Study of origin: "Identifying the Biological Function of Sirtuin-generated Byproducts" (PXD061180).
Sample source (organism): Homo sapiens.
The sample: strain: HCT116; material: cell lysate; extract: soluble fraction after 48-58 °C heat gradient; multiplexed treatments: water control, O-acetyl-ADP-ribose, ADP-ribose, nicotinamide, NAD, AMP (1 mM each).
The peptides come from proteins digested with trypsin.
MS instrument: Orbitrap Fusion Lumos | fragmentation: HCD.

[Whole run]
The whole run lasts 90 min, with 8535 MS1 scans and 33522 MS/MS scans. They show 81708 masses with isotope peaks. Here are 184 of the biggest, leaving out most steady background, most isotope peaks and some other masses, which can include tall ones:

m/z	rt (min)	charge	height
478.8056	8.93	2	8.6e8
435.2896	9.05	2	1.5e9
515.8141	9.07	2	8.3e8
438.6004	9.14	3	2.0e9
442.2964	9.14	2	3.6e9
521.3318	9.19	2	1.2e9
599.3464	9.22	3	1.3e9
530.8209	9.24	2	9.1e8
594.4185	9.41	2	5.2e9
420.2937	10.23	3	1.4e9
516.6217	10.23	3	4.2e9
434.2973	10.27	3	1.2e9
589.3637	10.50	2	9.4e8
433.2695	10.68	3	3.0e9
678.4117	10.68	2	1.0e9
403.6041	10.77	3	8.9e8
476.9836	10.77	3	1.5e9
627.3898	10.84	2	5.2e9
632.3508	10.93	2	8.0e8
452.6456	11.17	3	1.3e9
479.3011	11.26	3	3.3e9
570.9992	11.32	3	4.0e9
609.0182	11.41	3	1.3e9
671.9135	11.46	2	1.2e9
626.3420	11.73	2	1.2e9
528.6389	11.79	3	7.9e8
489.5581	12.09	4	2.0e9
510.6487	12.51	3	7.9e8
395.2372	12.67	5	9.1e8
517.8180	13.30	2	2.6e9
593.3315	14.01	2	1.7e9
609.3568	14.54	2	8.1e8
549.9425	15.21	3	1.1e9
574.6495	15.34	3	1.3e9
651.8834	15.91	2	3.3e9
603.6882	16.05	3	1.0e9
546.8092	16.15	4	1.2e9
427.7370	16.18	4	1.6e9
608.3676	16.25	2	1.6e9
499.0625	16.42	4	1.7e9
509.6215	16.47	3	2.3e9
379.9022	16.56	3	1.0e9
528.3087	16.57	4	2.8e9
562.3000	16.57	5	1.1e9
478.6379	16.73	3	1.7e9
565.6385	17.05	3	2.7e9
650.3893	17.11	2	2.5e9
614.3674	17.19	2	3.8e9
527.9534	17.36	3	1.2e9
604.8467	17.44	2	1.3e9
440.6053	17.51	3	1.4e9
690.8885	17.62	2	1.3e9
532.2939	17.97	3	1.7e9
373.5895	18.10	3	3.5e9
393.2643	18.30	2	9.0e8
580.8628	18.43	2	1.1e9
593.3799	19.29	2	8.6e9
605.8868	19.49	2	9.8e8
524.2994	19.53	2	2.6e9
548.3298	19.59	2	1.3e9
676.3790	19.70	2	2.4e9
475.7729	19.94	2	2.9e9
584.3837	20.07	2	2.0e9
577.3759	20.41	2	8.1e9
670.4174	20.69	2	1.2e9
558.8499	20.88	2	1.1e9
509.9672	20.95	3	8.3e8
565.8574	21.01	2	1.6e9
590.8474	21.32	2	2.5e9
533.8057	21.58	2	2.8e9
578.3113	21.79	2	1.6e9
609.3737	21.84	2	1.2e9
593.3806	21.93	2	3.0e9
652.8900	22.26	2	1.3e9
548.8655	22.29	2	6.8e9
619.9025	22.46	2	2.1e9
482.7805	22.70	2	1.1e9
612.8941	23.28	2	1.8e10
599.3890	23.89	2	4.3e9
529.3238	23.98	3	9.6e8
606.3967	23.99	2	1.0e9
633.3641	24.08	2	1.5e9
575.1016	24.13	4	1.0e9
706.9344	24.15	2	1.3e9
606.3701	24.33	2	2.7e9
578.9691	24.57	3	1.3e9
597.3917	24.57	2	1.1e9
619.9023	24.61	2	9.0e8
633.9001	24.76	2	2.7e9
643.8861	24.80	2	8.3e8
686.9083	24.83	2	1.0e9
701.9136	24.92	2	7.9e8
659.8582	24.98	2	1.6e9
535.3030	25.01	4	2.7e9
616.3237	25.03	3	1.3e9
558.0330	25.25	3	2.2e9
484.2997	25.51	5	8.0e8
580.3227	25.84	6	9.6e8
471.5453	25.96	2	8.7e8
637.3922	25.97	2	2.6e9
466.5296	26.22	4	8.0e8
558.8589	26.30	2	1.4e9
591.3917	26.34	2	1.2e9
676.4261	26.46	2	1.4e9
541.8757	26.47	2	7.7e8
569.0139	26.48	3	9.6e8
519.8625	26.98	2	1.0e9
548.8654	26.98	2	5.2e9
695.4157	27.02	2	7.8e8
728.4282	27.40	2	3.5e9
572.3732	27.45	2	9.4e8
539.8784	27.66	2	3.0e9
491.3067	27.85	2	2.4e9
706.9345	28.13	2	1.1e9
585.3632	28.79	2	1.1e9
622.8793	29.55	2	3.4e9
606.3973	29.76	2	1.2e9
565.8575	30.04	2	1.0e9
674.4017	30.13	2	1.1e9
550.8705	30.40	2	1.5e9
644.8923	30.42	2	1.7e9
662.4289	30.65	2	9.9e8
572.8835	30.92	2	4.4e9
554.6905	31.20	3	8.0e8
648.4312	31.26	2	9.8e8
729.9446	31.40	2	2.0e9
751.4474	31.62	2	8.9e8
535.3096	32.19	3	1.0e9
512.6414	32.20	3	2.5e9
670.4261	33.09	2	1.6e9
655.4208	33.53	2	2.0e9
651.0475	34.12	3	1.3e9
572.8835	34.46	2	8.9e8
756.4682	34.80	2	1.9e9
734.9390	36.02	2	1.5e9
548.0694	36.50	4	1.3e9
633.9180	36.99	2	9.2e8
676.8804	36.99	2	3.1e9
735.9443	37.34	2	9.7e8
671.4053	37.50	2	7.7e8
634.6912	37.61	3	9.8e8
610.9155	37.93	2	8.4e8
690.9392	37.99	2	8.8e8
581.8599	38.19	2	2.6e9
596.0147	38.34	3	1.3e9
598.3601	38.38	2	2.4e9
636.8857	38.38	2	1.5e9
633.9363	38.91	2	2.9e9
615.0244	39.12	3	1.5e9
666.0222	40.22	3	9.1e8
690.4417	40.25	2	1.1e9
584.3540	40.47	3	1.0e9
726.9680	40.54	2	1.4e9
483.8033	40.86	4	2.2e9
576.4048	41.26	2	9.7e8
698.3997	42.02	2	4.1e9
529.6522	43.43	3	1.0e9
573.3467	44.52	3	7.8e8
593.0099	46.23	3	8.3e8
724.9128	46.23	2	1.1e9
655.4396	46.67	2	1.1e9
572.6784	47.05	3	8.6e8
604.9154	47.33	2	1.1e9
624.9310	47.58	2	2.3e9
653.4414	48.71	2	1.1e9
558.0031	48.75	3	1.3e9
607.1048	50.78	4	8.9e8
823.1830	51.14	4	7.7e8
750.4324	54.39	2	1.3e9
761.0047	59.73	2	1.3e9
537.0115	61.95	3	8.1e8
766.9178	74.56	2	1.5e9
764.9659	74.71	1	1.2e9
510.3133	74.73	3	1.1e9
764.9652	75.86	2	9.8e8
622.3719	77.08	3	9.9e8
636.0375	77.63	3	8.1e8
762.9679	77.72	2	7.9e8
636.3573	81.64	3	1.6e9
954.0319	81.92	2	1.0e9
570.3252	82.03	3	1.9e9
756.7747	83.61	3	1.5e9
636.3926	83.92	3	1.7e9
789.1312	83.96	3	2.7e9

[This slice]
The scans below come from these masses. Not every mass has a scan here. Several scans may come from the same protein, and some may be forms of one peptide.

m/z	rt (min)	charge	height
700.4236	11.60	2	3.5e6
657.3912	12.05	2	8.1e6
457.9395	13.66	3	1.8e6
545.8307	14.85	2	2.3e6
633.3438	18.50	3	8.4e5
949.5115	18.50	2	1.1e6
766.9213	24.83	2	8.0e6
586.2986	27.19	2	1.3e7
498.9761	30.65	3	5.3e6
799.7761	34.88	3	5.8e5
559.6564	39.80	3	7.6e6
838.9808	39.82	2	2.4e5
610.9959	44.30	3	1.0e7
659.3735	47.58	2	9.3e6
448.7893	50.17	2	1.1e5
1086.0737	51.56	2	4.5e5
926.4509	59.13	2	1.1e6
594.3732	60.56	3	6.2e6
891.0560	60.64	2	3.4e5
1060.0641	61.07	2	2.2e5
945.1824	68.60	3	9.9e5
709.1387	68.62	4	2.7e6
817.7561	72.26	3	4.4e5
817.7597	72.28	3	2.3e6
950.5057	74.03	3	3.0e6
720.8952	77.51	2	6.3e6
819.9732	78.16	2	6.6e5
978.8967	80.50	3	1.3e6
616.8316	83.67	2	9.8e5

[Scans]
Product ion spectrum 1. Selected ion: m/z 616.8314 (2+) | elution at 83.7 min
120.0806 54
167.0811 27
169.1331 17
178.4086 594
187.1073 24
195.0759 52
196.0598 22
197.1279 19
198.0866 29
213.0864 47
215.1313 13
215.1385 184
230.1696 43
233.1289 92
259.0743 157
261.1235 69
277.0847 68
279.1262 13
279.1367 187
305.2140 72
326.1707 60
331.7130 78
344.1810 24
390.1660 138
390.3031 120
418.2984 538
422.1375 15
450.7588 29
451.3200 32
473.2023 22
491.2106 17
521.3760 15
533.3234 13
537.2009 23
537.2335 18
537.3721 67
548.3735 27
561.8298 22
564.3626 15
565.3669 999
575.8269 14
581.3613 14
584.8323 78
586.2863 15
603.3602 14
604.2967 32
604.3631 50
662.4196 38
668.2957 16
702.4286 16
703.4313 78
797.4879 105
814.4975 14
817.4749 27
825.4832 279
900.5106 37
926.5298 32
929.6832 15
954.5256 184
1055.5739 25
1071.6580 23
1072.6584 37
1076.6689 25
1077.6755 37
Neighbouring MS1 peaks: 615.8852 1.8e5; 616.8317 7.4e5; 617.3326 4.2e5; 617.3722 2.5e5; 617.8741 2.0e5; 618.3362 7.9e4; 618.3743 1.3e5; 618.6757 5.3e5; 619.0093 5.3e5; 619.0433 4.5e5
ID: [+304.2071]-IFPYEM[+15.9949]L
P(correct): 0.95
From: Actin-binding LIM protein 1 (ABLIM1, O14639)
What each peak is: 279.1367 [y_2 +M[+15.9949]L], 668.2957 [y_5 +PYE], 418.2984 [b_1 +[+304.2071]-I], 565.3669 [b_2 +F], 662.4196 [b_3 +P], 825.4832 [b_4 +Y], 954.5256 [b_5 +E], 215.1385 [y_2-CH4SO], 344.1810 [y_3-CH4SO], 390.1660 [y_3-H2O], 604.2967 [y_5-CH4SO], 390.3031 [a_1], 537.3721 [a_2], 797.4879 [a_4], 926.5298 [a_5], 584.8323 [parent-CH4SO++], 233.1289 [internal PY-CO], 259.0743 [internal EM[+15.9949]-H2O], 261.1235 [internal PY], 277.0847 [internal EM[+15.9949]], 537.2009 [internal PYEM[+15.9949]], 537.2335 [internal FPYE], 120.0806 [imm(F)], 305.2140 [intact tag]

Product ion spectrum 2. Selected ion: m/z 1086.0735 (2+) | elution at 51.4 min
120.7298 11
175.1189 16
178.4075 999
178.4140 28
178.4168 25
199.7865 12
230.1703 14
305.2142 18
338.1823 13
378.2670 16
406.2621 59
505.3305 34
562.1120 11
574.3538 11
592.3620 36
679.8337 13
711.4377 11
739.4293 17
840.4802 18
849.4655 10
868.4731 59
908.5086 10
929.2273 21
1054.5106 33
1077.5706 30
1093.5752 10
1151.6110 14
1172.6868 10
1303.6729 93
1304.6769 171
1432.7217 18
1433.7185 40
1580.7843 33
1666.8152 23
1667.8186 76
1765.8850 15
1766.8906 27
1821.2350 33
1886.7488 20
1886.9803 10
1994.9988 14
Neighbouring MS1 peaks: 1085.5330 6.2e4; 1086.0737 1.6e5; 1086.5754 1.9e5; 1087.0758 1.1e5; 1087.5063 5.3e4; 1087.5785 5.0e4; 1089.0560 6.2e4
ID: [+304.2071]-TVSFEPGGANAAGSALVYR
P(correct): 0.90
From: Carbohydrate sulfotransferase 3 (CHST3, Q7LGC8)
What each peak is: 175.1189 [y_1 +R], 338.1823 [y_2 +Y], 1303.6729 [y_14], 1432.7217 [y_15 +E], 1666.8152 [y_17 +SF], 1765.8850 [y_18 +V], 406.2621 [b_1 +[+304.2071]-T], 505.3305 [b_2 +V], 592.3620 [b_3 +S], 739.4293 [b_4 +F], 868.4731 [b_5 +E], 574.3538 [b_3-H2O], 378.2670 [a_1], 711.4377 [a_4], 840.4802 [a_5], 1077.5706 [parent-NH3++], 305.2142 [intact tag], 1766.8906 [y_18 isotope]

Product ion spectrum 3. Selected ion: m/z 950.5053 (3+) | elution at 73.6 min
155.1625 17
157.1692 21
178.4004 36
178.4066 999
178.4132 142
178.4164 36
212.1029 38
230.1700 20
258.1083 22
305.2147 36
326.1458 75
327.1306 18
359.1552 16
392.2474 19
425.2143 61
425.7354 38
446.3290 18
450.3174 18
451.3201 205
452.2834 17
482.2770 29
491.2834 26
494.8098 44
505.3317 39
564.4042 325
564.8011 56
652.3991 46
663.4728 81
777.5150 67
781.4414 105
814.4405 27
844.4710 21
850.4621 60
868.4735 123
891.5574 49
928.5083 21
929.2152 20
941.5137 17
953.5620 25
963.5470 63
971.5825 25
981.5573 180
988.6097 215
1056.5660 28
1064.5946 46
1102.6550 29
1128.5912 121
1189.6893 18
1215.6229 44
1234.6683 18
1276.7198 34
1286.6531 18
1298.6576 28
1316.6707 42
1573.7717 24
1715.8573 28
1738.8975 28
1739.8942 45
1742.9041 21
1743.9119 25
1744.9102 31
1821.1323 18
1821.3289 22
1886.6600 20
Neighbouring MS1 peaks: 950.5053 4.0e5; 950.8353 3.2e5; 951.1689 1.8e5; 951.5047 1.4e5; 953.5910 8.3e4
ID: [+304.2071]-SLFESIM[+15.9949]STQESSNPNNVLK[+304.2071]
P(correct): 0.90
From: Phosphoribosylformylglycinamidine synthase (PFAS, O15067)
What each peak is: 451.3201 [y_1 +K[+304.2071]], 564.4042 [y_2 +L], 663.4728 [y_3 +V], 777.5150 [y_4 +N], 891.5574 [y_5 +N], 988.6097 [y_6 +P], 494.8098 [y_6++], 1102.6550 [y_7 +N], 1189.6893 [y_8 +S], 1276.7198 [y_9 +S], 392.2474 [b_1 +[+304.2071]-S], 505.3317 [b_2 +L], 652.3991 [b_3 +F], 781.4414 [b_4 +E], 868.4735 [b_5 +S], 981.5573 [b_6 +I], 1128.5912 [b_7 +M[+15.9949]], 1215.6229 [b_8 +S], 1316.6707 [b_9 +T], 1573.7717 [b_11 +QE], 971.5825 [y_6-NH3], 850.4621 [b_5-H2O], 963.5470 [b_6-H2O], 1064.5946 [b_7-CH4SO], 1298.6576 [b_9-H2O], 953.5620 [a_6], 212.1029 [internal NP], 258.1083 [internal QE], 326.1458 [internal NPN], 359.1552 [internal TQE], 425.2143 [internal PNNV], 305.2147 [intact tag]

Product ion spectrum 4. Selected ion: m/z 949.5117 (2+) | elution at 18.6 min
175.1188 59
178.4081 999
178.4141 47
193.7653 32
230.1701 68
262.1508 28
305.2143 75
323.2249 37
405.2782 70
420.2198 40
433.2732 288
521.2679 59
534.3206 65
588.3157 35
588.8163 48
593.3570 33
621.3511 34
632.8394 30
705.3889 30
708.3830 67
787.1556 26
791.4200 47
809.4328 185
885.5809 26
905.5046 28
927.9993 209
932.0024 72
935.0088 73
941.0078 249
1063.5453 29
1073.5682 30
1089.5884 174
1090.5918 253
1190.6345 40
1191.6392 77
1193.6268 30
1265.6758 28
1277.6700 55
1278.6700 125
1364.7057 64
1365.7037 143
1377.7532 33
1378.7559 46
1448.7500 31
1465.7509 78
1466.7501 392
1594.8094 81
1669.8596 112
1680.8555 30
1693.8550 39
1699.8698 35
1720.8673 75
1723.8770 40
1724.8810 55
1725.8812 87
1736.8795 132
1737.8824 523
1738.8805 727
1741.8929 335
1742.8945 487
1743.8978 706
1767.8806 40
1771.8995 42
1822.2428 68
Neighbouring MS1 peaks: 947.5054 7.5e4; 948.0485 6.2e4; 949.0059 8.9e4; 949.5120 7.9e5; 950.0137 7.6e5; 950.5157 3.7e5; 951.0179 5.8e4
ID: [+304.2071]-QTSSTPSSLALTSASR
P(correct): 0.99
From: Centrosomal protein of 170 kDa (CEP170, Q5SW79)
What each peak is: 175.1188 [y_1 +R], 262.1508 [y_2 +S], 420.2198 [y_4 +SA], 521.2679 [y_5 +T], 705.3889 [y_7 +AL], 905.5046 [y_9 +SL], 1089.5884 [y_11 +PS], 1190.6345 [y_12 +T], 1277.6700 [y_13 +S], 1364.7057 [y_14 +S], 1465.7509 [y_15 +T], 433.2732 [b_1 +[+304.2071]-Q], 534.3206 [b_2 +T], 621.3511 [b_3 +S], 708.3830 [b_4 +S], 809.4328 [b_5 +T], 1193.6268 [b_9], 1377.7532 [b_11 +AL], 791.4200 [b_5-H2O], 405.2782 [a_1], 593.3570 [a_3], 305.2143 [intact tag], 1378.7559 [b_11 isotope]

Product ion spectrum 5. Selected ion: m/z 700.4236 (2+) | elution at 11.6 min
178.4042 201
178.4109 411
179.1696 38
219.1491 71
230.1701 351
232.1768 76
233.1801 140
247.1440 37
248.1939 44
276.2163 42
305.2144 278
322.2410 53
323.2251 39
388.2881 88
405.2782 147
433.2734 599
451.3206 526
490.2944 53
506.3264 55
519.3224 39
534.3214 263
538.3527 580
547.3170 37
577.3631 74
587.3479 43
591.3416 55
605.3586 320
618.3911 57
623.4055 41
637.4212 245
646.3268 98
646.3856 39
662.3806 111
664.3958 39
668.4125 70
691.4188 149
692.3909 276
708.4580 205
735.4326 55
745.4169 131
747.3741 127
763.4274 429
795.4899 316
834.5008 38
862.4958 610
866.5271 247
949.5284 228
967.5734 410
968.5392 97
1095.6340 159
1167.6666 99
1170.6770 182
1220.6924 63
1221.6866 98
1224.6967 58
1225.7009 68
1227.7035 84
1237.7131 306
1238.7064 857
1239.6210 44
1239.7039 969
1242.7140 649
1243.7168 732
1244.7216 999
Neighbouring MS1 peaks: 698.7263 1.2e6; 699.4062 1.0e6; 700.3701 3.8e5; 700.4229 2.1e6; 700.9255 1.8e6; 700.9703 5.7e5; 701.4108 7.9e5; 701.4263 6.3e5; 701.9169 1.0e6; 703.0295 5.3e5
ID: [+304.2071]-QTASAVSK[+304.2071]
P(correct): 0.99
From: Arf-GAP domain and FG repeat-containing protein 1 (AGFG1, P52594)
What each peak is: 451.3206 [y_1 +K[+304.2071]], 538.3527 [y_2 +S], 637.4212 [y_3 +V], 708.4580 [y_4 +A], 795.4899 [y_5 +S], 866.5271 [y_6 +A], 967.5734 [y_7 +T], 433.2734 [b_1 +[+304.2071]-Q], 534.3214 [b_2 +T], 605.3586 [b_3 +A], 692.3909 [b_4 +S], 763.4274 [b_5 +A], 862.4958 [b_6 +V], 949.5284 [b_7 +S], 587.3479 [b_3-H2O], 745.4169 [b_5-H2O], 405.2782 [a_1], 506.3264 [a_2], 577.3631 [a_3], 664.3958 [a_4], 735.4326 [a_5], 834.5008 [a_6], 691.4188 [parent-H2O++], 305.2144 [intact tag]

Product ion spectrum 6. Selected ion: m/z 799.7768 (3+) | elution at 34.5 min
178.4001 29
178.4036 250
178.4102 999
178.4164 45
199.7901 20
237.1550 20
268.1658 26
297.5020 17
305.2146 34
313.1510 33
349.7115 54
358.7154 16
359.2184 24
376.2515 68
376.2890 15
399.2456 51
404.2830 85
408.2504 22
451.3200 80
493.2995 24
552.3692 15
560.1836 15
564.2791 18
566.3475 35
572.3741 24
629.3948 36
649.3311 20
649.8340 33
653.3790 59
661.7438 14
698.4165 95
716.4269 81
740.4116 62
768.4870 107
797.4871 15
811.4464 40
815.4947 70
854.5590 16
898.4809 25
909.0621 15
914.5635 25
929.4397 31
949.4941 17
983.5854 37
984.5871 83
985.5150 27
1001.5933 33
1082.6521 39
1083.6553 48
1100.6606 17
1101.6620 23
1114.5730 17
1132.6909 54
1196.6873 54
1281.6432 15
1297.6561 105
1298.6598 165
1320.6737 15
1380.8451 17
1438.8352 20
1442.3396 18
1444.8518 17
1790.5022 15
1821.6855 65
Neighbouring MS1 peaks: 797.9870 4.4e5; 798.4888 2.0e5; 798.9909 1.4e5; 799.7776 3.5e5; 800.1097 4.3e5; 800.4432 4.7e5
ID: [+304.2071]-APVGSVVSVPSQSSASSDK[+304.2071]
P(correct): 0.99
From: Arf-GAP domain and FG repeat-containing protein 1 (AGFG1, P52594)
What each peak is: 451.3200 [y_1 +K[+304.2071]], 566.3475 [y_2 +D], 653.3790 [y_3 +S], 740.4116 [y_4 +S], 811.4464 [y_5 +A], 898.4809 [y_6 +S], 985.5150 [y_7 +S], 1297.6561 [y_10 +PSQ], 649.3311 [y_10++], 376.2515 [b_1 +[+304.2071]-A], 572.3741 [b_3 +PV], 629.3948 [b_4 +G], 716.4269 [b_5 +S], 815.4947 [b_6 +V], 914.5635 [b_7 +V], 1001.5933 [b_8 +S], 1100.6606 [b_9 +V], 698.4165 [b_5-H2O], 797.4871 [b_6-H2O], 983.5854 [b_8-H2O], 1082.6521 [b_9-H2O], 313.1510 [internal PSQ], 305.2146 [intact tag], 1083.6553 [b_9-H2O isotope], 1298.6598 [y_10 isotope]

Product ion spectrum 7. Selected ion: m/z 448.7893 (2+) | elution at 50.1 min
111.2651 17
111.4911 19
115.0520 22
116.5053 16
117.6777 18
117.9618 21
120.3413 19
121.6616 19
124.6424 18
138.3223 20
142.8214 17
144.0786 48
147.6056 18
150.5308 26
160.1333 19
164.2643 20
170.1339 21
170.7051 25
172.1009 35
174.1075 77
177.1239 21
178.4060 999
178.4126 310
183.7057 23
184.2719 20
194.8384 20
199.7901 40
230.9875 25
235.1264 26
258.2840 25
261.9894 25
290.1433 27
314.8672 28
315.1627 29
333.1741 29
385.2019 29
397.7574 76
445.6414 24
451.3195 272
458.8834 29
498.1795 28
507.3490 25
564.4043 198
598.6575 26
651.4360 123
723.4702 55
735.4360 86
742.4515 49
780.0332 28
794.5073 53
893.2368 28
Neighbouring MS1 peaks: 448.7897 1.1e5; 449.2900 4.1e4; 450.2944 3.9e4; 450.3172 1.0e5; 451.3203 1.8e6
ID: unassigned

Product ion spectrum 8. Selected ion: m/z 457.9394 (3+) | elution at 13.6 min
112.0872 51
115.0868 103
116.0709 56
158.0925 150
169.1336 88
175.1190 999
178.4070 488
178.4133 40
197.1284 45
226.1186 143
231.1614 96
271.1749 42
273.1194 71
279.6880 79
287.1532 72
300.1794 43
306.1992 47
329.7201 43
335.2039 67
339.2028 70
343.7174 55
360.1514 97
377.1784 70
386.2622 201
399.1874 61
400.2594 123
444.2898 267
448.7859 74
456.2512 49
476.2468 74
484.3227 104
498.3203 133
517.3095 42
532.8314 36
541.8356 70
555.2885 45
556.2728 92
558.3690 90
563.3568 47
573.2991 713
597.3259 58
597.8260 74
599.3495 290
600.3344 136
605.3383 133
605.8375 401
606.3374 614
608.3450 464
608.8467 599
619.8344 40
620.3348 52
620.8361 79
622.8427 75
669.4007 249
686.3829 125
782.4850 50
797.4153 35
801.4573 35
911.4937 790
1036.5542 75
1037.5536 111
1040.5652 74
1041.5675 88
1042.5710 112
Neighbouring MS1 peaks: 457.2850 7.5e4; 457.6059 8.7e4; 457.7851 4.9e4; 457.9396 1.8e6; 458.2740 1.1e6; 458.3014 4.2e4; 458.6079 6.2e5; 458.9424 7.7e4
ID: [+304.2071]-RPQLPVSDR
P(correct): 0.99
From: Zinc finger homeobox protein 3 (ZFHX3, Q15911)
What each peak is: 175.1190 [y_1 +R], 377.1784 [y_3 +SD], 476.2468 [y_4 +V], 573.2991 [y_5 +P], 287.1532 [y_5++], 686.3829 [y_6 +L], 911.4937 [y_8 +PQ], 456.2512 [y_8++], 231.1614 [b_1++ +[+304.2071]-R], 558.3690 [b_2 +P], 279.6880 [b_2++], 343.7174 [b_3++ +Q], 400.2594 [b_4++ +L], 448.7859 [b_5++ +P], 498.3203 [b_6++ +V], 541.8356 [b_7++ +S], 599.3495 [b_8++ +D], 158.0925 [y_1-NH3], 273.1194 [y_2-NH3], 360.1514 [y_3-NH3], 555.2885 [y_5-H2O], 556.2728 [y_5-NH3], 797.4153 [y_7-NH3], 271.1749 [b_2-NH3++], 669.4007 [b_3-NH3], 335.2039 [b_3-NH3++], 782.4850 [b_4-NH3], 532.8314 [b_7-H2O++], 169.1336 [internal PV-CO], 197.1284 [internal PV], 226.1186 [internal PQ], 339.2028 [internal PQL], 399.1874 [internal PVSD], 112.0872 [imm(R-NH3)]

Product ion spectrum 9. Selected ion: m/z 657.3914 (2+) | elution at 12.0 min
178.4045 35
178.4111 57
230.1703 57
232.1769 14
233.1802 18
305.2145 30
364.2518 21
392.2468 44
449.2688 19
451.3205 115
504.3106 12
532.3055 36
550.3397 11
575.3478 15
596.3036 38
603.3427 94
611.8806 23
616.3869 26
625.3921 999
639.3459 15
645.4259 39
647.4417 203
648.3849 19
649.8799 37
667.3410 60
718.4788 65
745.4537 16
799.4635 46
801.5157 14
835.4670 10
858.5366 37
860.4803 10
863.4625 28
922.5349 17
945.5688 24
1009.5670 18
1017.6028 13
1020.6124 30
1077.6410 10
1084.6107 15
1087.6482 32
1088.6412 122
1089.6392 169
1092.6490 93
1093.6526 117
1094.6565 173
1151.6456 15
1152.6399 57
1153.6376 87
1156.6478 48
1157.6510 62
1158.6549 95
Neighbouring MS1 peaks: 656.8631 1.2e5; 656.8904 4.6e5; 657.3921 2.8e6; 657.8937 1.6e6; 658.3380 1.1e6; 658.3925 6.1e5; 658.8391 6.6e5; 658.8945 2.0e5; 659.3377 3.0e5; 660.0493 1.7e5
ID: [+304.2071]-SGM[+15.9949]APVK[+304.2071]
P(correct): 0.99
From: DnaJ homolog subfamily C member 10 (DNAJC10, Q8IXB1)
What each peak is: 451.3205 [y_1 +K[+304.2071]], 647.4417 [y_3 +PV], 718.4788 [y_4 +A], 922.5349 [y_6 +GM[+15.9949]], 392.2468 [b_1 +[+304.2071]-S], 449.2688 [b_2 +G], 596.3036 [b_3 +M[+15.9949]], 667.3410 [b_4 +A], 863.4625 [b_6 +PV], 801.5157 [y_5-CH4SO], 858.5366 [y_6-CH4SO], 532.3055 [b_3-CH4SO], 603.3427 [b_4-CH4SO], 799.4635 [b_6-CH4SO], 364.2518 [a_1], 639.3459 [a_4], 835.4670 [a_6], 625.3921 [parent-CH4SO++], 648.3849 [parent-H2O++], 305.2145 [intact tag]

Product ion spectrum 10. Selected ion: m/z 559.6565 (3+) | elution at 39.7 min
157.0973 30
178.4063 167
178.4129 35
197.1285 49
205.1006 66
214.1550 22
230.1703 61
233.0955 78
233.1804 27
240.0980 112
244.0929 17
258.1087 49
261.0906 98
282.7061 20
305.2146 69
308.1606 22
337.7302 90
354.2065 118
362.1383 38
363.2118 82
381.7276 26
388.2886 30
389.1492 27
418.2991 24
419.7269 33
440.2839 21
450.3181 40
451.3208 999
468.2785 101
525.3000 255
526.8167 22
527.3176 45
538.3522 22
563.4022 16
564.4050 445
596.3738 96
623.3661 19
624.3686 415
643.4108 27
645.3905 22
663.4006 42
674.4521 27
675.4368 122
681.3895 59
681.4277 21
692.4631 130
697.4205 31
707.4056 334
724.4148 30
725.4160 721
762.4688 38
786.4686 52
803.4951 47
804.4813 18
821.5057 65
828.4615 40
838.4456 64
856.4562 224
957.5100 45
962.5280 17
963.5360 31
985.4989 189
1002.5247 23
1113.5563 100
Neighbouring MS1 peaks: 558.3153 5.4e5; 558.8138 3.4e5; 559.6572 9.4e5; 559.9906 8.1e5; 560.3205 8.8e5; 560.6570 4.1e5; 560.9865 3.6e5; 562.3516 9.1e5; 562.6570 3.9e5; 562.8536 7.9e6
ID: [+304.2071]-YGVTMEQIK[+304.2071]
P(correct): 0.99
From: LysM and putative peptidoglycan-binding domain-containing protein 1 (LYSMD1, Q96S90) (or a close relative)
What each peak is: 451.3208 [y_1 +K[+304.2071]], 564.4050 [y_2 +I], 282.7061 [y_2++], 692.4631 [y_3 +Q], 821.5057 [y_4 +E], 468.2785 [b_1 +[+304.2071]-Y], 525.3000 [b_2 +G], 624.3686 [b_3 +V], 725.4160 [b_4 +T], 856.4562 [b_5 +M], 985.4989 [b_6 +E], 1113.5563 [b_7 +Q], 674.4521 [y_3-H2O], 675.4368 [y_3-NH3], 803.4951 [y_4-H2O], 804.4813 [y_4-NH3], 707.4056 [b_4-H2O], 838.4456 [b_5-H2O], 440.2839 [a_1], 596.3738 [a_3], 697.4205 [a_4], 828.4615 [a_5], 957.5100 [a_6], 157.0973 [internal GV], 205.1006 [internal TM-CO], 233.0955 [internal TM], 240.0980 [internal EQ-H2O], 258.1087 [internal EQ], 261.0906 [internal ME], 362.1383 [internal TME], 389.1492 [internal MEQ], 305.2146 [intact tag]

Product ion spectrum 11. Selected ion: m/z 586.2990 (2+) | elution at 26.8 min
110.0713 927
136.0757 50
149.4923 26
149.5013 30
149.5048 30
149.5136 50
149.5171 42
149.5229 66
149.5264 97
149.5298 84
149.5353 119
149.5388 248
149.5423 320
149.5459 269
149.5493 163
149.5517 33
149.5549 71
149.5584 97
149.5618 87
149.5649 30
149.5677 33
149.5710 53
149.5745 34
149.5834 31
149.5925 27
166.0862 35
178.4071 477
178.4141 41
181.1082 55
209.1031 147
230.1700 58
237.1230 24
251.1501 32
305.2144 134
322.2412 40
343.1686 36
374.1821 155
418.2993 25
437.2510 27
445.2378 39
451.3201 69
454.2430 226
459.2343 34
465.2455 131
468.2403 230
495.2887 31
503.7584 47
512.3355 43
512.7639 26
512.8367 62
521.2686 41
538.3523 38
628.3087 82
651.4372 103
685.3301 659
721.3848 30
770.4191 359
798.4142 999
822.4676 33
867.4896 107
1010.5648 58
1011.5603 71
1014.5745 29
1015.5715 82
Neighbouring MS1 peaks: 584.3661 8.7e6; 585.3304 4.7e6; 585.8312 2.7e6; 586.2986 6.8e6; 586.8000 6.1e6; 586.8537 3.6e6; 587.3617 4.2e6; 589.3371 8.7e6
ID: [+304.2071]-C[+57.0215]YGLHAF
P(correct): 0.98
From: Peroxisomal acyl-coenzyme A oxidase 1 (ACOX1, Q15067)
What each peak is: 166.0862 [y_1 +F], 237.1230 [y_2 +A], 374.1821 [y_3 +H], 465.2455 [b_1 +[+304.2071]-C[+57.0215]], 628.3087 [b_2 +Y], 685.3301 [b_3 +G], 798.4142 [b_4 +L], 468.2403 [b_5++ +H], 503.7584 [b_6++ +A], 459.2343 [b_5-H2O++], 437.2510 [a_1], 770.4191 [a_4], 181.1082 [internal HA-CO], 209.1031 [internal HA], 251.1501 [internal LH], 110.0713 [imm(H)], 136.0757 [imm(Y)], 305.2144 [intact tag]

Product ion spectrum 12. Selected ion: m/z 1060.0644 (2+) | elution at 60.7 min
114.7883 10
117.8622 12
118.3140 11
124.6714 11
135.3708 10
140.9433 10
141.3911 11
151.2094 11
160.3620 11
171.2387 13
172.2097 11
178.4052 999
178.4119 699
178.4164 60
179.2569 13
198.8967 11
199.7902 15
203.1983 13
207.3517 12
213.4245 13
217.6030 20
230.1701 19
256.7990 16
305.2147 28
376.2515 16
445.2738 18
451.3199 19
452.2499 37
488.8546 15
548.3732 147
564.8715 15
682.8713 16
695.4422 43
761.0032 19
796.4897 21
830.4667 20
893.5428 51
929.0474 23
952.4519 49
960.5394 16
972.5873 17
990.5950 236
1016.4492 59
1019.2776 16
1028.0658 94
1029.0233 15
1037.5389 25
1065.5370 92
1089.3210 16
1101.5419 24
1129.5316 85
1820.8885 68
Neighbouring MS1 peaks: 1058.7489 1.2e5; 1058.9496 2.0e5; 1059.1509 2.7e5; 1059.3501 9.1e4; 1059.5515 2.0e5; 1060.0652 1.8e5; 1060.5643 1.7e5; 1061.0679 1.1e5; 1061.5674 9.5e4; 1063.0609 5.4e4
ID: [+304.2071]-M[+15.9949]GPSYC[+57.0215]LPPTFPK[+304.2071]
P(correct): 0.99
From: Phosphoribosylformylglycinamidine synthase (PFAS, O15067)
What each peak is: 451.3199 [y_1 +K[+304.2071]], 548.3732 [y_2 +P], 695.4422 [y_3 +F], 796.4897 [y_4 +T], 893.5428 [y_5 +P], 990.5950 [y_6 +P], 452.2499 [b_1 +[+304.2071]-M[+15.9949]], 1016.4492 [b_6], 1129.5316 [b_7 +L], 972.5873 [y_6-H2O], 445.2738 [b_2-CH4SO], 952.4519 [b_6-CH4SO], 1065.5370 [b_7-CH4SO], 1101.5419 [a_7], 1028.0658 [parent-CH4SO++], 305.2147 [intact tag]

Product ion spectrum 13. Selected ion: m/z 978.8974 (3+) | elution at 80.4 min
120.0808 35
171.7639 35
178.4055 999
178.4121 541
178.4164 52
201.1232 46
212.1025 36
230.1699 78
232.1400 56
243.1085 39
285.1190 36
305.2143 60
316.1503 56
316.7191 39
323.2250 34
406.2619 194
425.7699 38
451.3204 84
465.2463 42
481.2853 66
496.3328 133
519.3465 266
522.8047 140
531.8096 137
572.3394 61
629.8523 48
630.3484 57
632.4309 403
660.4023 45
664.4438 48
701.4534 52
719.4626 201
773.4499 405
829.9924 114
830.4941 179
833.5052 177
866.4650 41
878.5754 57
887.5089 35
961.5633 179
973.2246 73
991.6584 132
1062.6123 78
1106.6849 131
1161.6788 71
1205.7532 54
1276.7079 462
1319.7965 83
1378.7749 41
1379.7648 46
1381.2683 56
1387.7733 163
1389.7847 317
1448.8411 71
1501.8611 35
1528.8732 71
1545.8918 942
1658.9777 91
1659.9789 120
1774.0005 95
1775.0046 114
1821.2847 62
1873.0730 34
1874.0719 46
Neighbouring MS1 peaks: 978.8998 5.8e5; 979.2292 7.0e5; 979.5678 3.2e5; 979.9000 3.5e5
ID: [+304.2071]-TILSNQTVDIPENVDITLK[+304.2071]GR
P(correct): 0.99
From: Large ribosomal subunit protein uL6 (RPL9, P32969)
What each peak is: 232.1400 [y_2 +GR], 664.4438 [y_3 +K[+304.2071]], 878.5754 [y_5 +TL], 991.6584 [y_6 +I], 496.3328 [y_6++], 1106.6849 [y_7 +D], 1205.7532 [y_8 +V], 1319.7965 [y_9 +N], 660.4023 [y_9++], 1448.8411 [y_10 +E], 1545.8918 [y_11 +P], 773.4499 [y_11++], 1658.9777 [y_12 +I], 829.9924 [y_12++], 1774.0005 [y_13 +D], 887.5089 [y_13++], 1873.0730 [y_14 +V], 406.2619 [b_1 +[+304.2071]-T], 519.3465 [b_2 +I], 632.4309 [b_3 +L], 719.4626 [b_4 +S], 833.5052 [b_5 +N], 961.5633 [b_6 +Q], 1062.6123 [b_7 +T], 1161.6788 [b_8 +V], 1276.7079 [b_9 +D], 1389.7847 [b_10 +I], 1528.8732 [y_11-NH3], 701.4534 [b_4-H2O], 973.2246 [parent-NH3+++], 201.1232 [internal LS], 243.1085 [internal NQ], 316.1503 [internal TVD], 305.2143 [intact tag], 830.4941 [y_12++ isotope], 1659.9789 [y_12 isotope], 1775.0046 [y_13 isotope], 1874.0719 [y_14 isotope]

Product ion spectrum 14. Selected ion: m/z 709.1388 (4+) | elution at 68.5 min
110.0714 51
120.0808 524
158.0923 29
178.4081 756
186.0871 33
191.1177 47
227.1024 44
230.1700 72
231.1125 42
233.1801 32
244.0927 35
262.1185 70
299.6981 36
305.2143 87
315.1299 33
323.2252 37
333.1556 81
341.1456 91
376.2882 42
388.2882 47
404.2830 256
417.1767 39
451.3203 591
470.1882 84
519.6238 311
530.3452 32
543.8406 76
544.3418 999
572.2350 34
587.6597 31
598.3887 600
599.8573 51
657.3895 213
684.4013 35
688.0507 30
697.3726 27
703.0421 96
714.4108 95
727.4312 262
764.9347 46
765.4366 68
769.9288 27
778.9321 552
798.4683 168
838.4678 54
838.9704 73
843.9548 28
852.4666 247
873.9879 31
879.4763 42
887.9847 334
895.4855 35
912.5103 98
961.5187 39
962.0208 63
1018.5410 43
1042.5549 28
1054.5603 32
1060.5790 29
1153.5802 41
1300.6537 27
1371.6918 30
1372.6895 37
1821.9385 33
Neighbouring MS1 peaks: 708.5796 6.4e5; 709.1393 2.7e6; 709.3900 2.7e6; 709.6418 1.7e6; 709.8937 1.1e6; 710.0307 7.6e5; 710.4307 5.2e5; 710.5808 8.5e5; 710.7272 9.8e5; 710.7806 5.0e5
ID: [+304.2071]-VPD[-18.0106]GK[+304.2071]PENEFAFNAEFK[+304.2071]
P(correct): 0.85
Alternative assignments: anything else (prob. 0.15)
From: Inorganic pyrophosphatase (PPA1, Q15181)
What each peak is: 451.3203 [y_1 +K[+304.2071]], 598.3887 [y_2 +F], 299.6981 [y_2++], 727.4312 [y_3 +E], 798.4683 [y_4 +A], 912.5103 [y_5 +N], 404.2830 [b_1 +[+304.2071]-V], 544.3418 [b_5++], 657.3895 [b_7++ +PE], 714.4108 [b_8++ +N], 778.9321 [b_9++ +E], 852.4666 [b_10++ +F], 887.9847 [b_11++ +A], 961.5187 [b_12++ +F], 1018.5410 [b_13++ +N], 895.4855 [y_5-NH3], 1042.5549 [y_6-NH3], 769.9288 [b_9-H2O++], 843.9548 [b_10-NH3++], 879.4763 [b_11-NH3++], 376.2882 [a_1], 158.0923 [internal NA-CO], 186.0871 [internal NA], 227.1024 [internal PE], 244.0927 [internal EN], 262.1185 [internal FN], 315.1299 [internal NAE], 333.1556 [internal AFN], 341.1456 [internal PEN], 470.1882 [internal PENE], 684.4013 [internal PD[-18.0106]GK[+304.2071]], 120.0808 [imm(F)], 305.2143 [intact tag], 962.0208 [b_12++ isotope]

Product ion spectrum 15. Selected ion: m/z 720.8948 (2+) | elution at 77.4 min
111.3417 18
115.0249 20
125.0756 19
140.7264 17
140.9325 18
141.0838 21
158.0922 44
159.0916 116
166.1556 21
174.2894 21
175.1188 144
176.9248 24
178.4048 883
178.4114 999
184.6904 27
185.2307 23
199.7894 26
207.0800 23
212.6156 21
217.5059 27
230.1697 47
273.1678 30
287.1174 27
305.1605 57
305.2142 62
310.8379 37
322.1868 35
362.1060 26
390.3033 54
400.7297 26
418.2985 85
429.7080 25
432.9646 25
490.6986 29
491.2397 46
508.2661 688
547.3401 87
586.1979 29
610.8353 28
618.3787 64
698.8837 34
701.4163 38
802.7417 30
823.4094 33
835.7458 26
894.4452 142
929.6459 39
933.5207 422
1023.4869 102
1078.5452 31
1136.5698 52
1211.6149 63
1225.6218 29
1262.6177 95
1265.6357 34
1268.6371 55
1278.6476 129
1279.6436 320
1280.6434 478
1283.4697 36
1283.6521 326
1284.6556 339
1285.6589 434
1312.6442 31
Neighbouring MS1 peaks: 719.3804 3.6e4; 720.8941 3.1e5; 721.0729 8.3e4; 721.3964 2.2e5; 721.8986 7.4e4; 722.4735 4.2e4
ID: [+304.2071]-LEATVDWFR
P(correct): 0.99
From: Inorganic pyrophosphatase (PPA1, Q15181)
What each peak is: 175.1188 [y_1 +R], 322.1868 [y_2 +F], 508.2661 [y_3 +W], 823.4094 [y_6 +TVD], 894.4452 [y_7 +A], 1023.4869 [y_8 +E], 418.2985 [b_1 +[+304.2071]-L], 547.3401 [b_2 +E], 618.3787 [b_3 +A], 933.5207 [b_6 +TVD], 158.0922 [y_1-NH3], 305.1605 [y_2-NH3], 491.2397 [y_3-NH3], 701.4163 [b_4-H2O], 390.3033 [a_1], 159.0916 [imm(W)], 305.2142 [intact tag]

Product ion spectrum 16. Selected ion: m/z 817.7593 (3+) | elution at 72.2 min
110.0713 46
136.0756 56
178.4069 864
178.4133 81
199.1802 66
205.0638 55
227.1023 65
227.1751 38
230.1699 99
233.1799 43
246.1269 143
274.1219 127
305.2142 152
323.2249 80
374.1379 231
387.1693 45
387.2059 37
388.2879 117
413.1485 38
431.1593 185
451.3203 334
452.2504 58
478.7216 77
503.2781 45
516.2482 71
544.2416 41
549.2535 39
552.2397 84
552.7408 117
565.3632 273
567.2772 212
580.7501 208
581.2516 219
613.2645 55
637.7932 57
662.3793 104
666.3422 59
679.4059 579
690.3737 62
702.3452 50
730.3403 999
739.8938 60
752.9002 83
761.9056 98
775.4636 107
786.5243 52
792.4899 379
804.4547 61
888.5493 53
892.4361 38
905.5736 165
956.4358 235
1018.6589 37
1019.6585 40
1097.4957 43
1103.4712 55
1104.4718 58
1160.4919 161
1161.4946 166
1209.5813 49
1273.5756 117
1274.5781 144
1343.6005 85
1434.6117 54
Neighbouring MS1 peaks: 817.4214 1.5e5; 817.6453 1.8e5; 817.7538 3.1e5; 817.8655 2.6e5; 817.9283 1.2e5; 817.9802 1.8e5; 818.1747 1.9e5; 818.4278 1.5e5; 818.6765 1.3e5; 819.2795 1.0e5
ID: [+304.2071]-M[+15.9949]DYPEM[+15.9949]GLC[+57.0215]IIINNK[+304.2071]
P(correct): 0.99
From: Caspase-3 (CASP3, P42574)
What each peak is: 451.3203 [y_1 +K[+304.2071]], 565.3632 [y_2 +N], 679.4059 [y_3 +N], 792.4899 [y_4 +I], 905.5736 [y_5 +I], 1018.6589 [y_6 +I], 452.2504 [b_1 +[+304.2071]-M[+15.9949]], 567.2772 [b_2 +D], 730.3403 [b_3 +Y], 956.4358 [b_5 +PE], 1103.4712 [b_6 +M[+15.9949]], 1160.4919 [b_7 +G], 1273.5756 [b_8 +L], 662.3793 [y_3-NH3], 775.4636 [y_4-NH3], 888.5493 [y_5-NH3], 503.2781 [b_2-CH4SO], 666.3422 [b_3-CH4SO], 892.4361 [b_5-CH4SO], 1209.5813 [b_8-CH4SO], 702.3452 [a_3], 199.1802 [internal II-CO], 205.0638 [internal M[+15.9949]G], 227.1023 [internal PE], 227.1751 [internal II], 246.1269 [internal LC[+57.0215]-CO], 274.1219 [internal LC[+57.0215]], 374.1379 [internal PEM[+15.9949]], 387.2059 [internal LC[+57.0215]I], 431.1593 [internal PEM[+15.9949]G], 544.2416 [internal PEM[+15.9949]GL], 136.0756 [imm(Y)], 305.2142 [intact tag], 1019.6585 [y_6 isotope], 1104.4718 [b_6 isotope], 1161.4946 [b_7 isotope], 1274.5781 [b_8 isotope]

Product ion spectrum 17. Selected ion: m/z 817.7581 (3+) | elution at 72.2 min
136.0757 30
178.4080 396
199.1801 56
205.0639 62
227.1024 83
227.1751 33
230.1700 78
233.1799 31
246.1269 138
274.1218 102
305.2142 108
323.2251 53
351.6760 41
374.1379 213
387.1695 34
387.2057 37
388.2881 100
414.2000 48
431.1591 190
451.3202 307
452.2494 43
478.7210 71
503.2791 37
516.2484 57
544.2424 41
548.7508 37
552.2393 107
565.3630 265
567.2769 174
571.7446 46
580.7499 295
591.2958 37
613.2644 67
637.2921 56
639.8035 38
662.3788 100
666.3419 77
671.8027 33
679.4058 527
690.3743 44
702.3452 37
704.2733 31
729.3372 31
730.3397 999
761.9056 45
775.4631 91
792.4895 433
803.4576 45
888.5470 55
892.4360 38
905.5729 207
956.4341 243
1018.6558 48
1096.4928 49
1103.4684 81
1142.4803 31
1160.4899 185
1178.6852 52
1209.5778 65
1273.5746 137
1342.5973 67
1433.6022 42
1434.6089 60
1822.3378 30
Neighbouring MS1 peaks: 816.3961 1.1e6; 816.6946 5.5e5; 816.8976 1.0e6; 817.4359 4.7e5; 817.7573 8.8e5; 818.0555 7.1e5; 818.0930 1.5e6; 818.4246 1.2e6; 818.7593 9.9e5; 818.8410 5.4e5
Same precursor as scan 16 and at about the same time. Recurring here: that scan's b_7, b_8, y_1, y_2, y_3, y_4, y_5 and y_6.
ID: [+304.2071]-M[+15.9949]DYPEM[+15.9949]GLC[+57.0215]IIINNK[+304.2071]
P(correct): 0.99
From: Caspase-3 (CASP3, P42574)
What each peak is: 451.3202 [y_1 +K[+304.2071]], 565.3630 [y_2 +N], 679.4058 [y_3 +N], 792.4895 [y_4 +I], 905.5729 [y_5 +I], 1018.6558 [y_6 +I], 1178.6852 [y_7 +C[+57.0215]], 452.2494 [b_1 +[+304.2071]-M[+15.9949]], 567.2769 [b_2 +D], 730.3397 [b_3 +Y], 956.4341 [b_5 +PE], 1103.4684 [b_6 +M[+15.9949]], 1160.4899 [b_7 +G], 1273.5746 [b_8 +L], 1433.6022 [b_9 +C[+57.0215]], 662.3788 [y_3-NH3], 775.4631 [y_4-NH3], 888.5470 [y_5-NH3], 503.2791 [b_2-CH4SO], 666.3419 [b_3-CH4SO], 892.4360 [b_5-CH4SO], 1096.4928 [b_7-CH4SO], 1142.4803 [b_7-H2O], 1209.5778 [b_8-CH4SO], 702.3452 [a_3], 199.1801 [internal II-CO], 205.0639 [internal M[+15.9949]G], 227.1024 [internal PE], 227.1751 [internal II], 246.1269 [internal LC[+57.0215]-CO], 274.1218 [internal LC[+57.0215]], 374.1379 [internal PEM[+15.9949]], 387.2057 [internal LC[+57.0215]I], 431.1591 [internal PEM[+15.9949]G], 544.2424 [internal PEM[+15.9949]GL], 704.2733 [internal PEM[+15.9949]GLC[+57.0215]], 136.0757 [imm(Y)], 305.2142 [intact tag], 1434.6089 [b_9 isotope]

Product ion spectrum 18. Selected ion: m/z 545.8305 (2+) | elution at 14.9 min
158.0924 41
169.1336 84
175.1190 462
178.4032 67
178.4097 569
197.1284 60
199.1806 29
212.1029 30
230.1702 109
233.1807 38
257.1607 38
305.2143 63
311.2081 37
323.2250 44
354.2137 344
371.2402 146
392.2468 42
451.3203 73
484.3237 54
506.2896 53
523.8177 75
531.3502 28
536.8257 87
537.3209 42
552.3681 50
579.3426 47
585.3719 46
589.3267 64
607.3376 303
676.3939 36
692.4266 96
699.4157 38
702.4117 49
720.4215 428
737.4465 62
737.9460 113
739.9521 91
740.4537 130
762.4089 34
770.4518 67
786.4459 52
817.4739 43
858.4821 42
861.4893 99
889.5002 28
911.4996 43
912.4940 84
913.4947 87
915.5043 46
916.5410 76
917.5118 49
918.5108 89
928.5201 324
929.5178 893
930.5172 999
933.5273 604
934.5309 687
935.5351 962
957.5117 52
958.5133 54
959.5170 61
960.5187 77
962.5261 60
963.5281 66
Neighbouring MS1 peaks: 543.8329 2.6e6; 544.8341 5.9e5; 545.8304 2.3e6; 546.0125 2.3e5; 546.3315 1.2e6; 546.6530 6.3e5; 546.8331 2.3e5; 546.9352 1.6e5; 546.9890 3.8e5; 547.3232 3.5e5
ID: [+304.2071]-SNTLPVR
P(correct): 0.99
From: BAR/IMD domain-containing adapter protein 2 (BAIAP2, Q9UQB8)
What each peak is: 175.1190 [y_1 +R], 371.2402 [y_3 +PV], 484.3237 [y_4 +L], 585.3719 [y_5 +T], 699.4157 [y_6 +N], 392.2468 [b_1 +[+304.2071]-S], 506.2896 [b_2 +N], 607.3376 [b_3 +T], 720.4215 [b_4 +L], 817.4739 [b_5 +P], 916.5410 [b_6 +V], 158.0924 [y_1-NH3], 257.1607 [y_2-NH3], 354.2137 [y_3-NH3], 589.3267 [b_3-H2O], 702.4117 [b_4-H2O], 579.3426 [a_3], 692.4266 [a_4], 536.8257 [parent-H2O++], 537.3209 [parent-NH3++], 305.2143 [intact tag]

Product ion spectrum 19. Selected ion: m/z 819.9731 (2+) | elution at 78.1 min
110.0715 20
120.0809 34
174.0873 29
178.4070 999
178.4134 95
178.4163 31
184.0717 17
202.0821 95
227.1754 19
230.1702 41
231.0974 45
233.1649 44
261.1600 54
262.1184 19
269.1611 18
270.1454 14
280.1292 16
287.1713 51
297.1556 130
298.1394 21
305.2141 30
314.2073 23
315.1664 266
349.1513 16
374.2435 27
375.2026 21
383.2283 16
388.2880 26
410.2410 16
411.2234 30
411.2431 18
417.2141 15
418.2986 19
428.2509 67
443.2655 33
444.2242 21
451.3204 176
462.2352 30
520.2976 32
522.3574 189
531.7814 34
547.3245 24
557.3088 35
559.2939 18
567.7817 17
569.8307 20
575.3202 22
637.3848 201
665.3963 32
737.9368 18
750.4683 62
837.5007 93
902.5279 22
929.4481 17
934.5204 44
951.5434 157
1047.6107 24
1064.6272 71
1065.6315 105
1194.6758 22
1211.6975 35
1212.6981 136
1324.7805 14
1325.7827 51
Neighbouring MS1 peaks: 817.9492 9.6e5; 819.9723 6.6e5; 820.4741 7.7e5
ID: NSILFLNSLDAK[+304.2071]
P(correct): 0.99
From: DnaJ homolog subfamily C member 10 (DNAJC10, Q8IXB1)
What each peak is: 451.3204 [y_1 +K[+304.2071]], 522.3574 [y_2 +A], 637.3848 [y_3 +D], 750.4683 [y_4 +L], 837.5007 [y_5 +S], 951.5434 [y_6 +N], 1064.6272 [y_7 +L], 1211.6975 [y_8 +F], 1324.7805 [y_9 +L], 202.0821 [b_2 +NS], 315.1664 [b_3 +I], 428.2509 [b_4 +L], 575.3202 [b_5 +F], 934.5204 [y_6-NH3], 1047.6107 [y_7-NH3], 1194.6758 [y_8-NH3], 184.0717 [b_2-H2O], 297.1556 [b_3-H2O], 298.1394 [b_3-NH3], 410.2410 [b_4-H2O], 411.2234 [b_4-NH3], 557.3088 [b_5-H2O], 174.0873 [a_2], 287.1713 [a_3], 547.3245 [a_5], 227.1754 [internal IL], 233.1649 [internal LF-CO], 261.1600 [internal LF], 314.2073 [internal SIL], 374.2435 [internal ILF], 375.2026 [internal FLN], 462.2352 [internal FLNS], 120.0809 [imm(F)], 305.2141 [intact tag]

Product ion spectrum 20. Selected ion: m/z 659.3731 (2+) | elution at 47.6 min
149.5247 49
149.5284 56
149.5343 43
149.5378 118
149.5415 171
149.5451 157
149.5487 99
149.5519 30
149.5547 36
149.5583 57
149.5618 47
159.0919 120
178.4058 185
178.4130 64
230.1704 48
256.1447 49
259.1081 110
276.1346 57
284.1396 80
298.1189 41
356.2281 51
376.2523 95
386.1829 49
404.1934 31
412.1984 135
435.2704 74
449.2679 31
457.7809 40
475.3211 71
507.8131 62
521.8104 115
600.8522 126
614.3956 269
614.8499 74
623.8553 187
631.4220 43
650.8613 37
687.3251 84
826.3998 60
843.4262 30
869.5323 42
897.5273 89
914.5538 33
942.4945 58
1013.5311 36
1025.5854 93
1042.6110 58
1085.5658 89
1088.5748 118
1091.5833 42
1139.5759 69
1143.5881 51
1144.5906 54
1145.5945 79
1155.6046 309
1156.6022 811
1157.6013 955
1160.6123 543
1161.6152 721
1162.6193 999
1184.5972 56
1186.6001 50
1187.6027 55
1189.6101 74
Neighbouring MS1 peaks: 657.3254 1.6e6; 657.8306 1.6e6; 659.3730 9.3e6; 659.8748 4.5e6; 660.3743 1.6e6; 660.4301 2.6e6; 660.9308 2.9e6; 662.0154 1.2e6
ID: [+304.2071]-AVRPWQWA
P(correct): 0.99
From: Phosphoribosylformylglycinamidine synthase (PFAS, O15067)
What each peak is: 276.1346 [y_2 +WA], 404.1934 [y_3 +Q], 687.3251 [y_5 +PW], 843.4262 [y_6 +R], 942.4945 [y_7 +V], 376.2523 [b_1 +[+304.2071]-A], 475.3211 [b_2 +V], 631.4220 [b_3 +R], 914.5538 [b_5 +PW], 457.7809 [b_5++], 1042.6110 [b_6 +Q], 521.8104 [b_6++], 614.8499 [b_7++ +W], 386.1829 [y_3-H2O], 826.3998 [y_6-NH3], 614.3956 [b_3-NH3], 356.2281 [b_4-NH3++], 897.5273 [b_5-NH3], 449.2679 [b_5-NH3++], 1025.5854 [b_6-NH3], 650.8613 [parent-NH3++], 159.0919 [imm(W)]

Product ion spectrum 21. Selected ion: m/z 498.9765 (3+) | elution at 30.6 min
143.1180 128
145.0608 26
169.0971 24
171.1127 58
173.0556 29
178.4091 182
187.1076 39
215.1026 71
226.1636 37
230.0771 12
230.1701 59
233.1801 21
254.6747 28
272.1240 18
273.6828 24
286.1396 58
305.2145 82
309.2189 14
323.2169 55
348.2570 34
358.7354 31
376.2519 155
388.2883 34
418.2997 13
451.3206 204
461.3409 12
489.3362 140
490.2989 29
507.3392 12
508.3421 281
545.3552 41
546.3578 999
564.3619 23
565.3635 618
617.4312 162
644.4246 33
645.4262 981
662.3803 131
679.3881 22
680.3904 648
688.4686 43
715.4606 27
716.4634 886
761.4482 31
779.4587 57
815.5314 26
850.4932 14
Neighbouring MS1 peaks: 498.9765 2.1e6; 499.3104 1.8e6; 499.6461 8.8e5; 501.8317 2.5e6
ID: [+304.2071]-ALGVAVDGGK[+304.2071]
P(correct): 0.99
From: Phosphoribosylformylglycinamidine synthase (PFAS, O15067)
What each peak is: 451.3206 [y_1 +K[+304.2071]], 226.1636 [y_1++], 508.3421 [y_2 +G], 254.6747 [y_2++], 565.3635 [y_3 +G], 680.3904 [y_4 +D], 779.4587 [y_5 +V], 850.4932 [y_6 +A], 376.2519 [b_1 +[+304.2071]-A], 489.3362 [b_2 +L], 546.3578 [b_3 +G], 645.4262 [b_4 +V], 716.4634 [b_5 +A], 815.5314 [b_6 +V], 662.3803 [y_4-H2O], 761.4482 [y_5-H2O], 348.2570 [a_1], 461.3409 [a_2], 617.4312 [a_4], 688.4686 [a_5], 143.1180 [internal LG-CO], 145.0608 [internal DG-CO], 171.1127 [internal LG], 173.0556 [internal DG], 187.1076 [internal VD-CO], 215.1026 [internal VD], 230.0771 [internal DGG], 272.1240 [internal VDG], 286.1396 [internal AVD], 305.2145 [intact tag]

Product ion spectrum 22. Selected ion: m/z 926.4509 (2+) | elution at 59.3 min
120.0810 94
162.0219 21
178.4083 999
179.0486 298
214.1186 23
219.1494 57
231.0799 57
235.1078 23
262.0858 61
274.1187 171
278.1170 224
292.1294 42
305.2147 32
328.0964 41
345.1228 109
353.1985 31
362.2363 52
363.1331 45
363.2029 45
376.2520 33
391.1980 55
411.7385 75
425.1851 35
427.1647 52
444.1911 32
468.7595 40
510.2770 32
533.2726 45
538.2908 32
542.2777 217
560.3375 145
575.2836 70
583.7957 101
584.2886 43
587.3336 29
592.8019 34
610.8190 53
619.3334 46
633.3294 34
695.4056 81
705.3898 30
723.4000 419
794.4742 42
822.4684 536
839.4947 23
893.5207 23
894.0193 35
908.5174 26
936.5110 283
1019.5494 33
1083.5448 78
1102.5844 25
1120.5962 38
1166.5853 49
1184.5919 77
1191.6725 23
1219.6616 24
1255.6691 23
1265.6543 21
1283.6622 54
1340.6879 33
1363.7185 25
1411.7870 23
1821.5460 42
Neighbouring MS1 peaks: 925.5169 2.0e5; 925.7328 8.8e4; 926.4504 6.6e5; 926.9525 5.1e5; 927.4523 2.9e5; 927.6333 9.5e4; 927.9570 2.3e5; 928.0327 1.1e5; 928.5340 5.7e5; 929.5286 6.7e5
ID: [+304.2071]-GPTYVNM[+15.9949]TVGSFVC[+57.0215]
P(correct): 0.99
From: Arf-GAP domain and FG repeat-containing protein 1 (AGFG1, P52594)
What each peak is: 179.0486 [y_1 +C[+57.0215]], 278.1170 [y_2 +V], 425.1851 [y_3 +F], 362.2363 [b_1 +[+304.2071]-G], 560.3375 [b_3 +PT], 723.4000 [b_4 +Y], 822.4684 [b_5 +V], 936.5110 [b_6 +N], 1083.5448 [b_7 +M[+15.9949]], 1184.5919 [b_8 +T], 1283.6622 [b_9 +V], 1340.6879 [b_10 +G], 705.3898 [b_4-H2O], 1019.5494 [b_7-CH4SO], 1120.5962 [b_8-CH4SO], 1166.5853 [b_8-H2O], 1219.6616 [b_9-CH4SO], 1265.6543 [b_9-H2O], 1363.7185 [b_11-CH4SO], 695.4056 [a_4], 794.4742 [a_5], 908.5174 [a_6], 1255.6691 [a_9], 214.1186 [internal VN], 235.1078 [internal SF], 262.0858 [internal NM[+15.9949]], 274.1187 [internal GSF-H2O], 292.1294 [internal GSF], 345.1228 [internal NM[+15.9949]T-H2O], 363.1331 [internal NM[+15.9949]T], 391.1980 [internal VGSF], 575.2836 [internal PTYVN], 120.0810 [imm(F)], 305.2147 [intact tag]

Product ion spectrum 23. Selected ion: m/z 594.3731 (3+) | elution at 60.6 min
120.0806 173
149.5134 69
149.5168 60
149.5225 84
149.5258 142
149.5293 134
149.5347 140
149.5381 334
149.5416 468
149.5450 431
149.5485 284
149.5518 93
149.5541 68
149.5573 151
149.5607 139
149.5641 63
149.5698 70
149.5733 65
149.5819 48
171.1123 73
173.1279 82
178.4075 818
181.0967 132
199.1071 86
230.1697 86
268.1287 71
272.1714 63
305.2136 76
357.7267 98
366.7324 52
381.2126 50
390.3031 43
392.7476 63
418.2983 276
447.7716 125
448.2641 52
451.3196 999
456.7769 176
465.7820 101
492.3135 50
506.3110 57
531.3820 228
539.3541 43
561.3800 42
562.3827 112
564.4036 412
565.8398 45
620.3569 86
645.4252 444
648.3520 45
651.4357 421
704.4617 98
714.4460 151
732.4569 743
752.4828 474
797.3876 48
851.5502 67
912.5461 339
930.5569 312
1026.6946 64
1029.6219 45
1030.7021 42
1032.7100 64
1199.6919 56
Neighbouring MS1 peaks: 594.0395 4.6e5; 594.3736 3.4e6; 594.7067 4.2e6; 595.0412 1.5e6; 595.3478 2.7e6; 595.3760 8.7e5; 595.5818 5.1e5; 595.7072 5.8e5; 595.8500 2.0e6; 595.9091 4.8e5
ID: [+304.2071]-ILNSPTVTSIK[+304.2071]
P(correct): 0.99
From: Peroxisomal acyl-coenzyme A oxidase 1 (ACOX1, Q15067)
What each peak is: 451.3196 [y_1 +K[+304.2071]], 564.4036 [y_2 +I], 651.4357 [y_3 +S], 752.4828 [y_4 +T], 851.5502 [y_5 +V], 418.2983 [b_1 +[+304.2071]-I], 531.3820 [b_2 +L], 645.4252 [b_3 +N], 732.4569 [b_4 +S], 930.5569 [b_6 +PT], 1029.6219 [b_7 +V], 714.4460 [b_4-H2O], 912.5461 [b_6-H2O], 1199.6919 [b_9-H2O], 390.3031 [a_1], 704.4617 [a_4], 171.1123 [internal PT-CO], 181.0967 [internal PT-H2O], 199.1071 [internal PT], 305.2136 [intact tag]

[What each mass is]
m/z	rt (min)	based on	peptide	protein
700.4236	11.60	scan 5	[+304.2071]-QTASAVSK[+304.2071]	AGFG1
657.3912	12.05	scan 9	[+304.2071]-SGM[+15.9949]APVK[+304.2071]	DNAJC10
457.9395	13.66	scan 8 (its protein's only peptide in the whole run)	[+304.2071]-RPQLPVSDR	ZFHX3 (rests on one peptide)
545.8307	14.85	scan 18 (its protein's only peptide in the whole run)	[+304.2071]-SNTLPVR	BAIAP2 (rests on one peptide)
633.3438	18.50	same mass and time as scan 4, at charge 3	[+304.2071]-QTSSTPSSLALTSASR	CEP170
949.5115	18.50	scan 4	[+304.2071]-QTSSTPSSLALTSASR	CEP170
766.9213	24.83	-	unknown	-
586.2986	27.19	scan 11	[+304.2071]-C[+57.0215]YGLHAF	ACOX1
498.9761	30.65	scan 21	[+304.2071]-ALGVAVDGGK[+304.2071]	PFAS
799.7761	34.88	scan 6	[+304.2071]-APVGSVVSVPSQSSASSDK[+304.2071]	AGFG1
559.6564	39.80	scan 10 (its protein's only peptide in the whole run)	[+304.2071]-YGVTMEQIK[+304.2071]	LYSMD1 (or a close relative) (rests on one peptide)
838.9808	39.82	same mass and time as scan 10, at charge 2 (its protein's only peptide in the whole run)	[+304.2071]-YGVTMEQIK[+304.2071]	LYSMD1 (or a close relative) (rests on one peptide)
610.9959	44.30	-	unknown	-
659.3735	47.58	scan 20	[+304.2071]-AVRPWQWA	PFAS
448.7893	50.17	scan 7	unknown	-
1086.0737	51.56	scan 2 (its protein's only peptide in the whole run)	[+304.2071]-TVSFEPGGANAAGSALVYR	CHST3 (rests on one peptide)
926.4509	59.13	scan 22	[+304.2071]-GPTYVNM[+15.9949]TVGSFVC[+57.0215]	AGFG1
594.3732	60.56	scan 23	[+304.2071]-ILNSPTVTSIK[+304.2071]	ACOX1
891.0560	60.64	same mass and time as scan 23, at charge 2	[+304.2071]-ILNSPTVTSIK[+304.2071]	ACOX1
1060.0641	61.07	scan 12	[+304.2071]-M[+15.9949]GPSYC[+57.0215]LPPTFPK[+304.2071]	PFAS
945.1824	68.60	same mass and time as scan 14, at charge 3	[+304.2071]-VPD[-18.0106]GK[+304.2071]PENEFAFNAEFK[+304.2071]	PPA1
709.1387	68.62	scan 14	[+304.2071]-VPD[-18.0106]GK[+304.2071]PENEFAFNAEFK[+304.2071]	PPA1
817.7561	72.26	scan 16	[+304.2071]-M[+15.9949]DYPEM[+15.9949]GLC[+57.0215]IIINNK[+304.2071]	CASP3
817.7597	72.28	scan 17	[+304.2071]-M[+15.9949]DYPEM[+15.9949]GLC[+57.0215]IIINNK[+304.2071]	CASP3
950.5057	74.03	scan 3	[+304.2071]-SLFESIM[+15.9949]STQESSNPNNVLK[+304.2071]	PFAS
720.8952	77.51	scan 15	[+304.2071]-LEATVDWFR	PPA1
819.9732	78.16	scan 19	NSILFLNSLDAK[+304.2071]	DNAJC10
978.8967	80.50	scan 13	[+304.2071]-TILSNQTVDIPENVDITLK[+304.2071]GR	RPL9
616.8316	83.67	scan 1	[+304.2071]-IFPYEM[+15.9949]L	ABLIM1

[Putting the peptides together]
- Scans 3, 12, 20 and 21: 4 peptides of Phosphoribosylformylglycinamidine synthase (PFAS, O15067). These scans cover residues 249-268, 794-803, 1039-1051 and 1301-1308 of its 1338 residues.
- Scans 5, 6 and 22: 3 peptides of Arf-GAP domain and FG repeat-containing protein 1 (AGFG1, P52594). These scans cover residues 36-49, 306-313 and 355-373 of its 562 residues.
- Scans 9 and 19: 2 peptides of DnaJ homolog subfamily C member 10 (DNAJC10, Q8IXB1). These scans cover residues 209-215 and 326-337 of its 793 residues.
- Scans 11 and 23: 2 peptides of Peroxisomal acyl-coenzyme A oxidase 1 (ACOX1, Q15067). These scans cover residues 164-174 and 199-205 of its 660 residues.
- Scans 14 and 15: 2 peptides of Inorganic pyrophosphatase (PPA1, Q15181). These scans cover residues 183-191 and 195-211 of its 289 residues.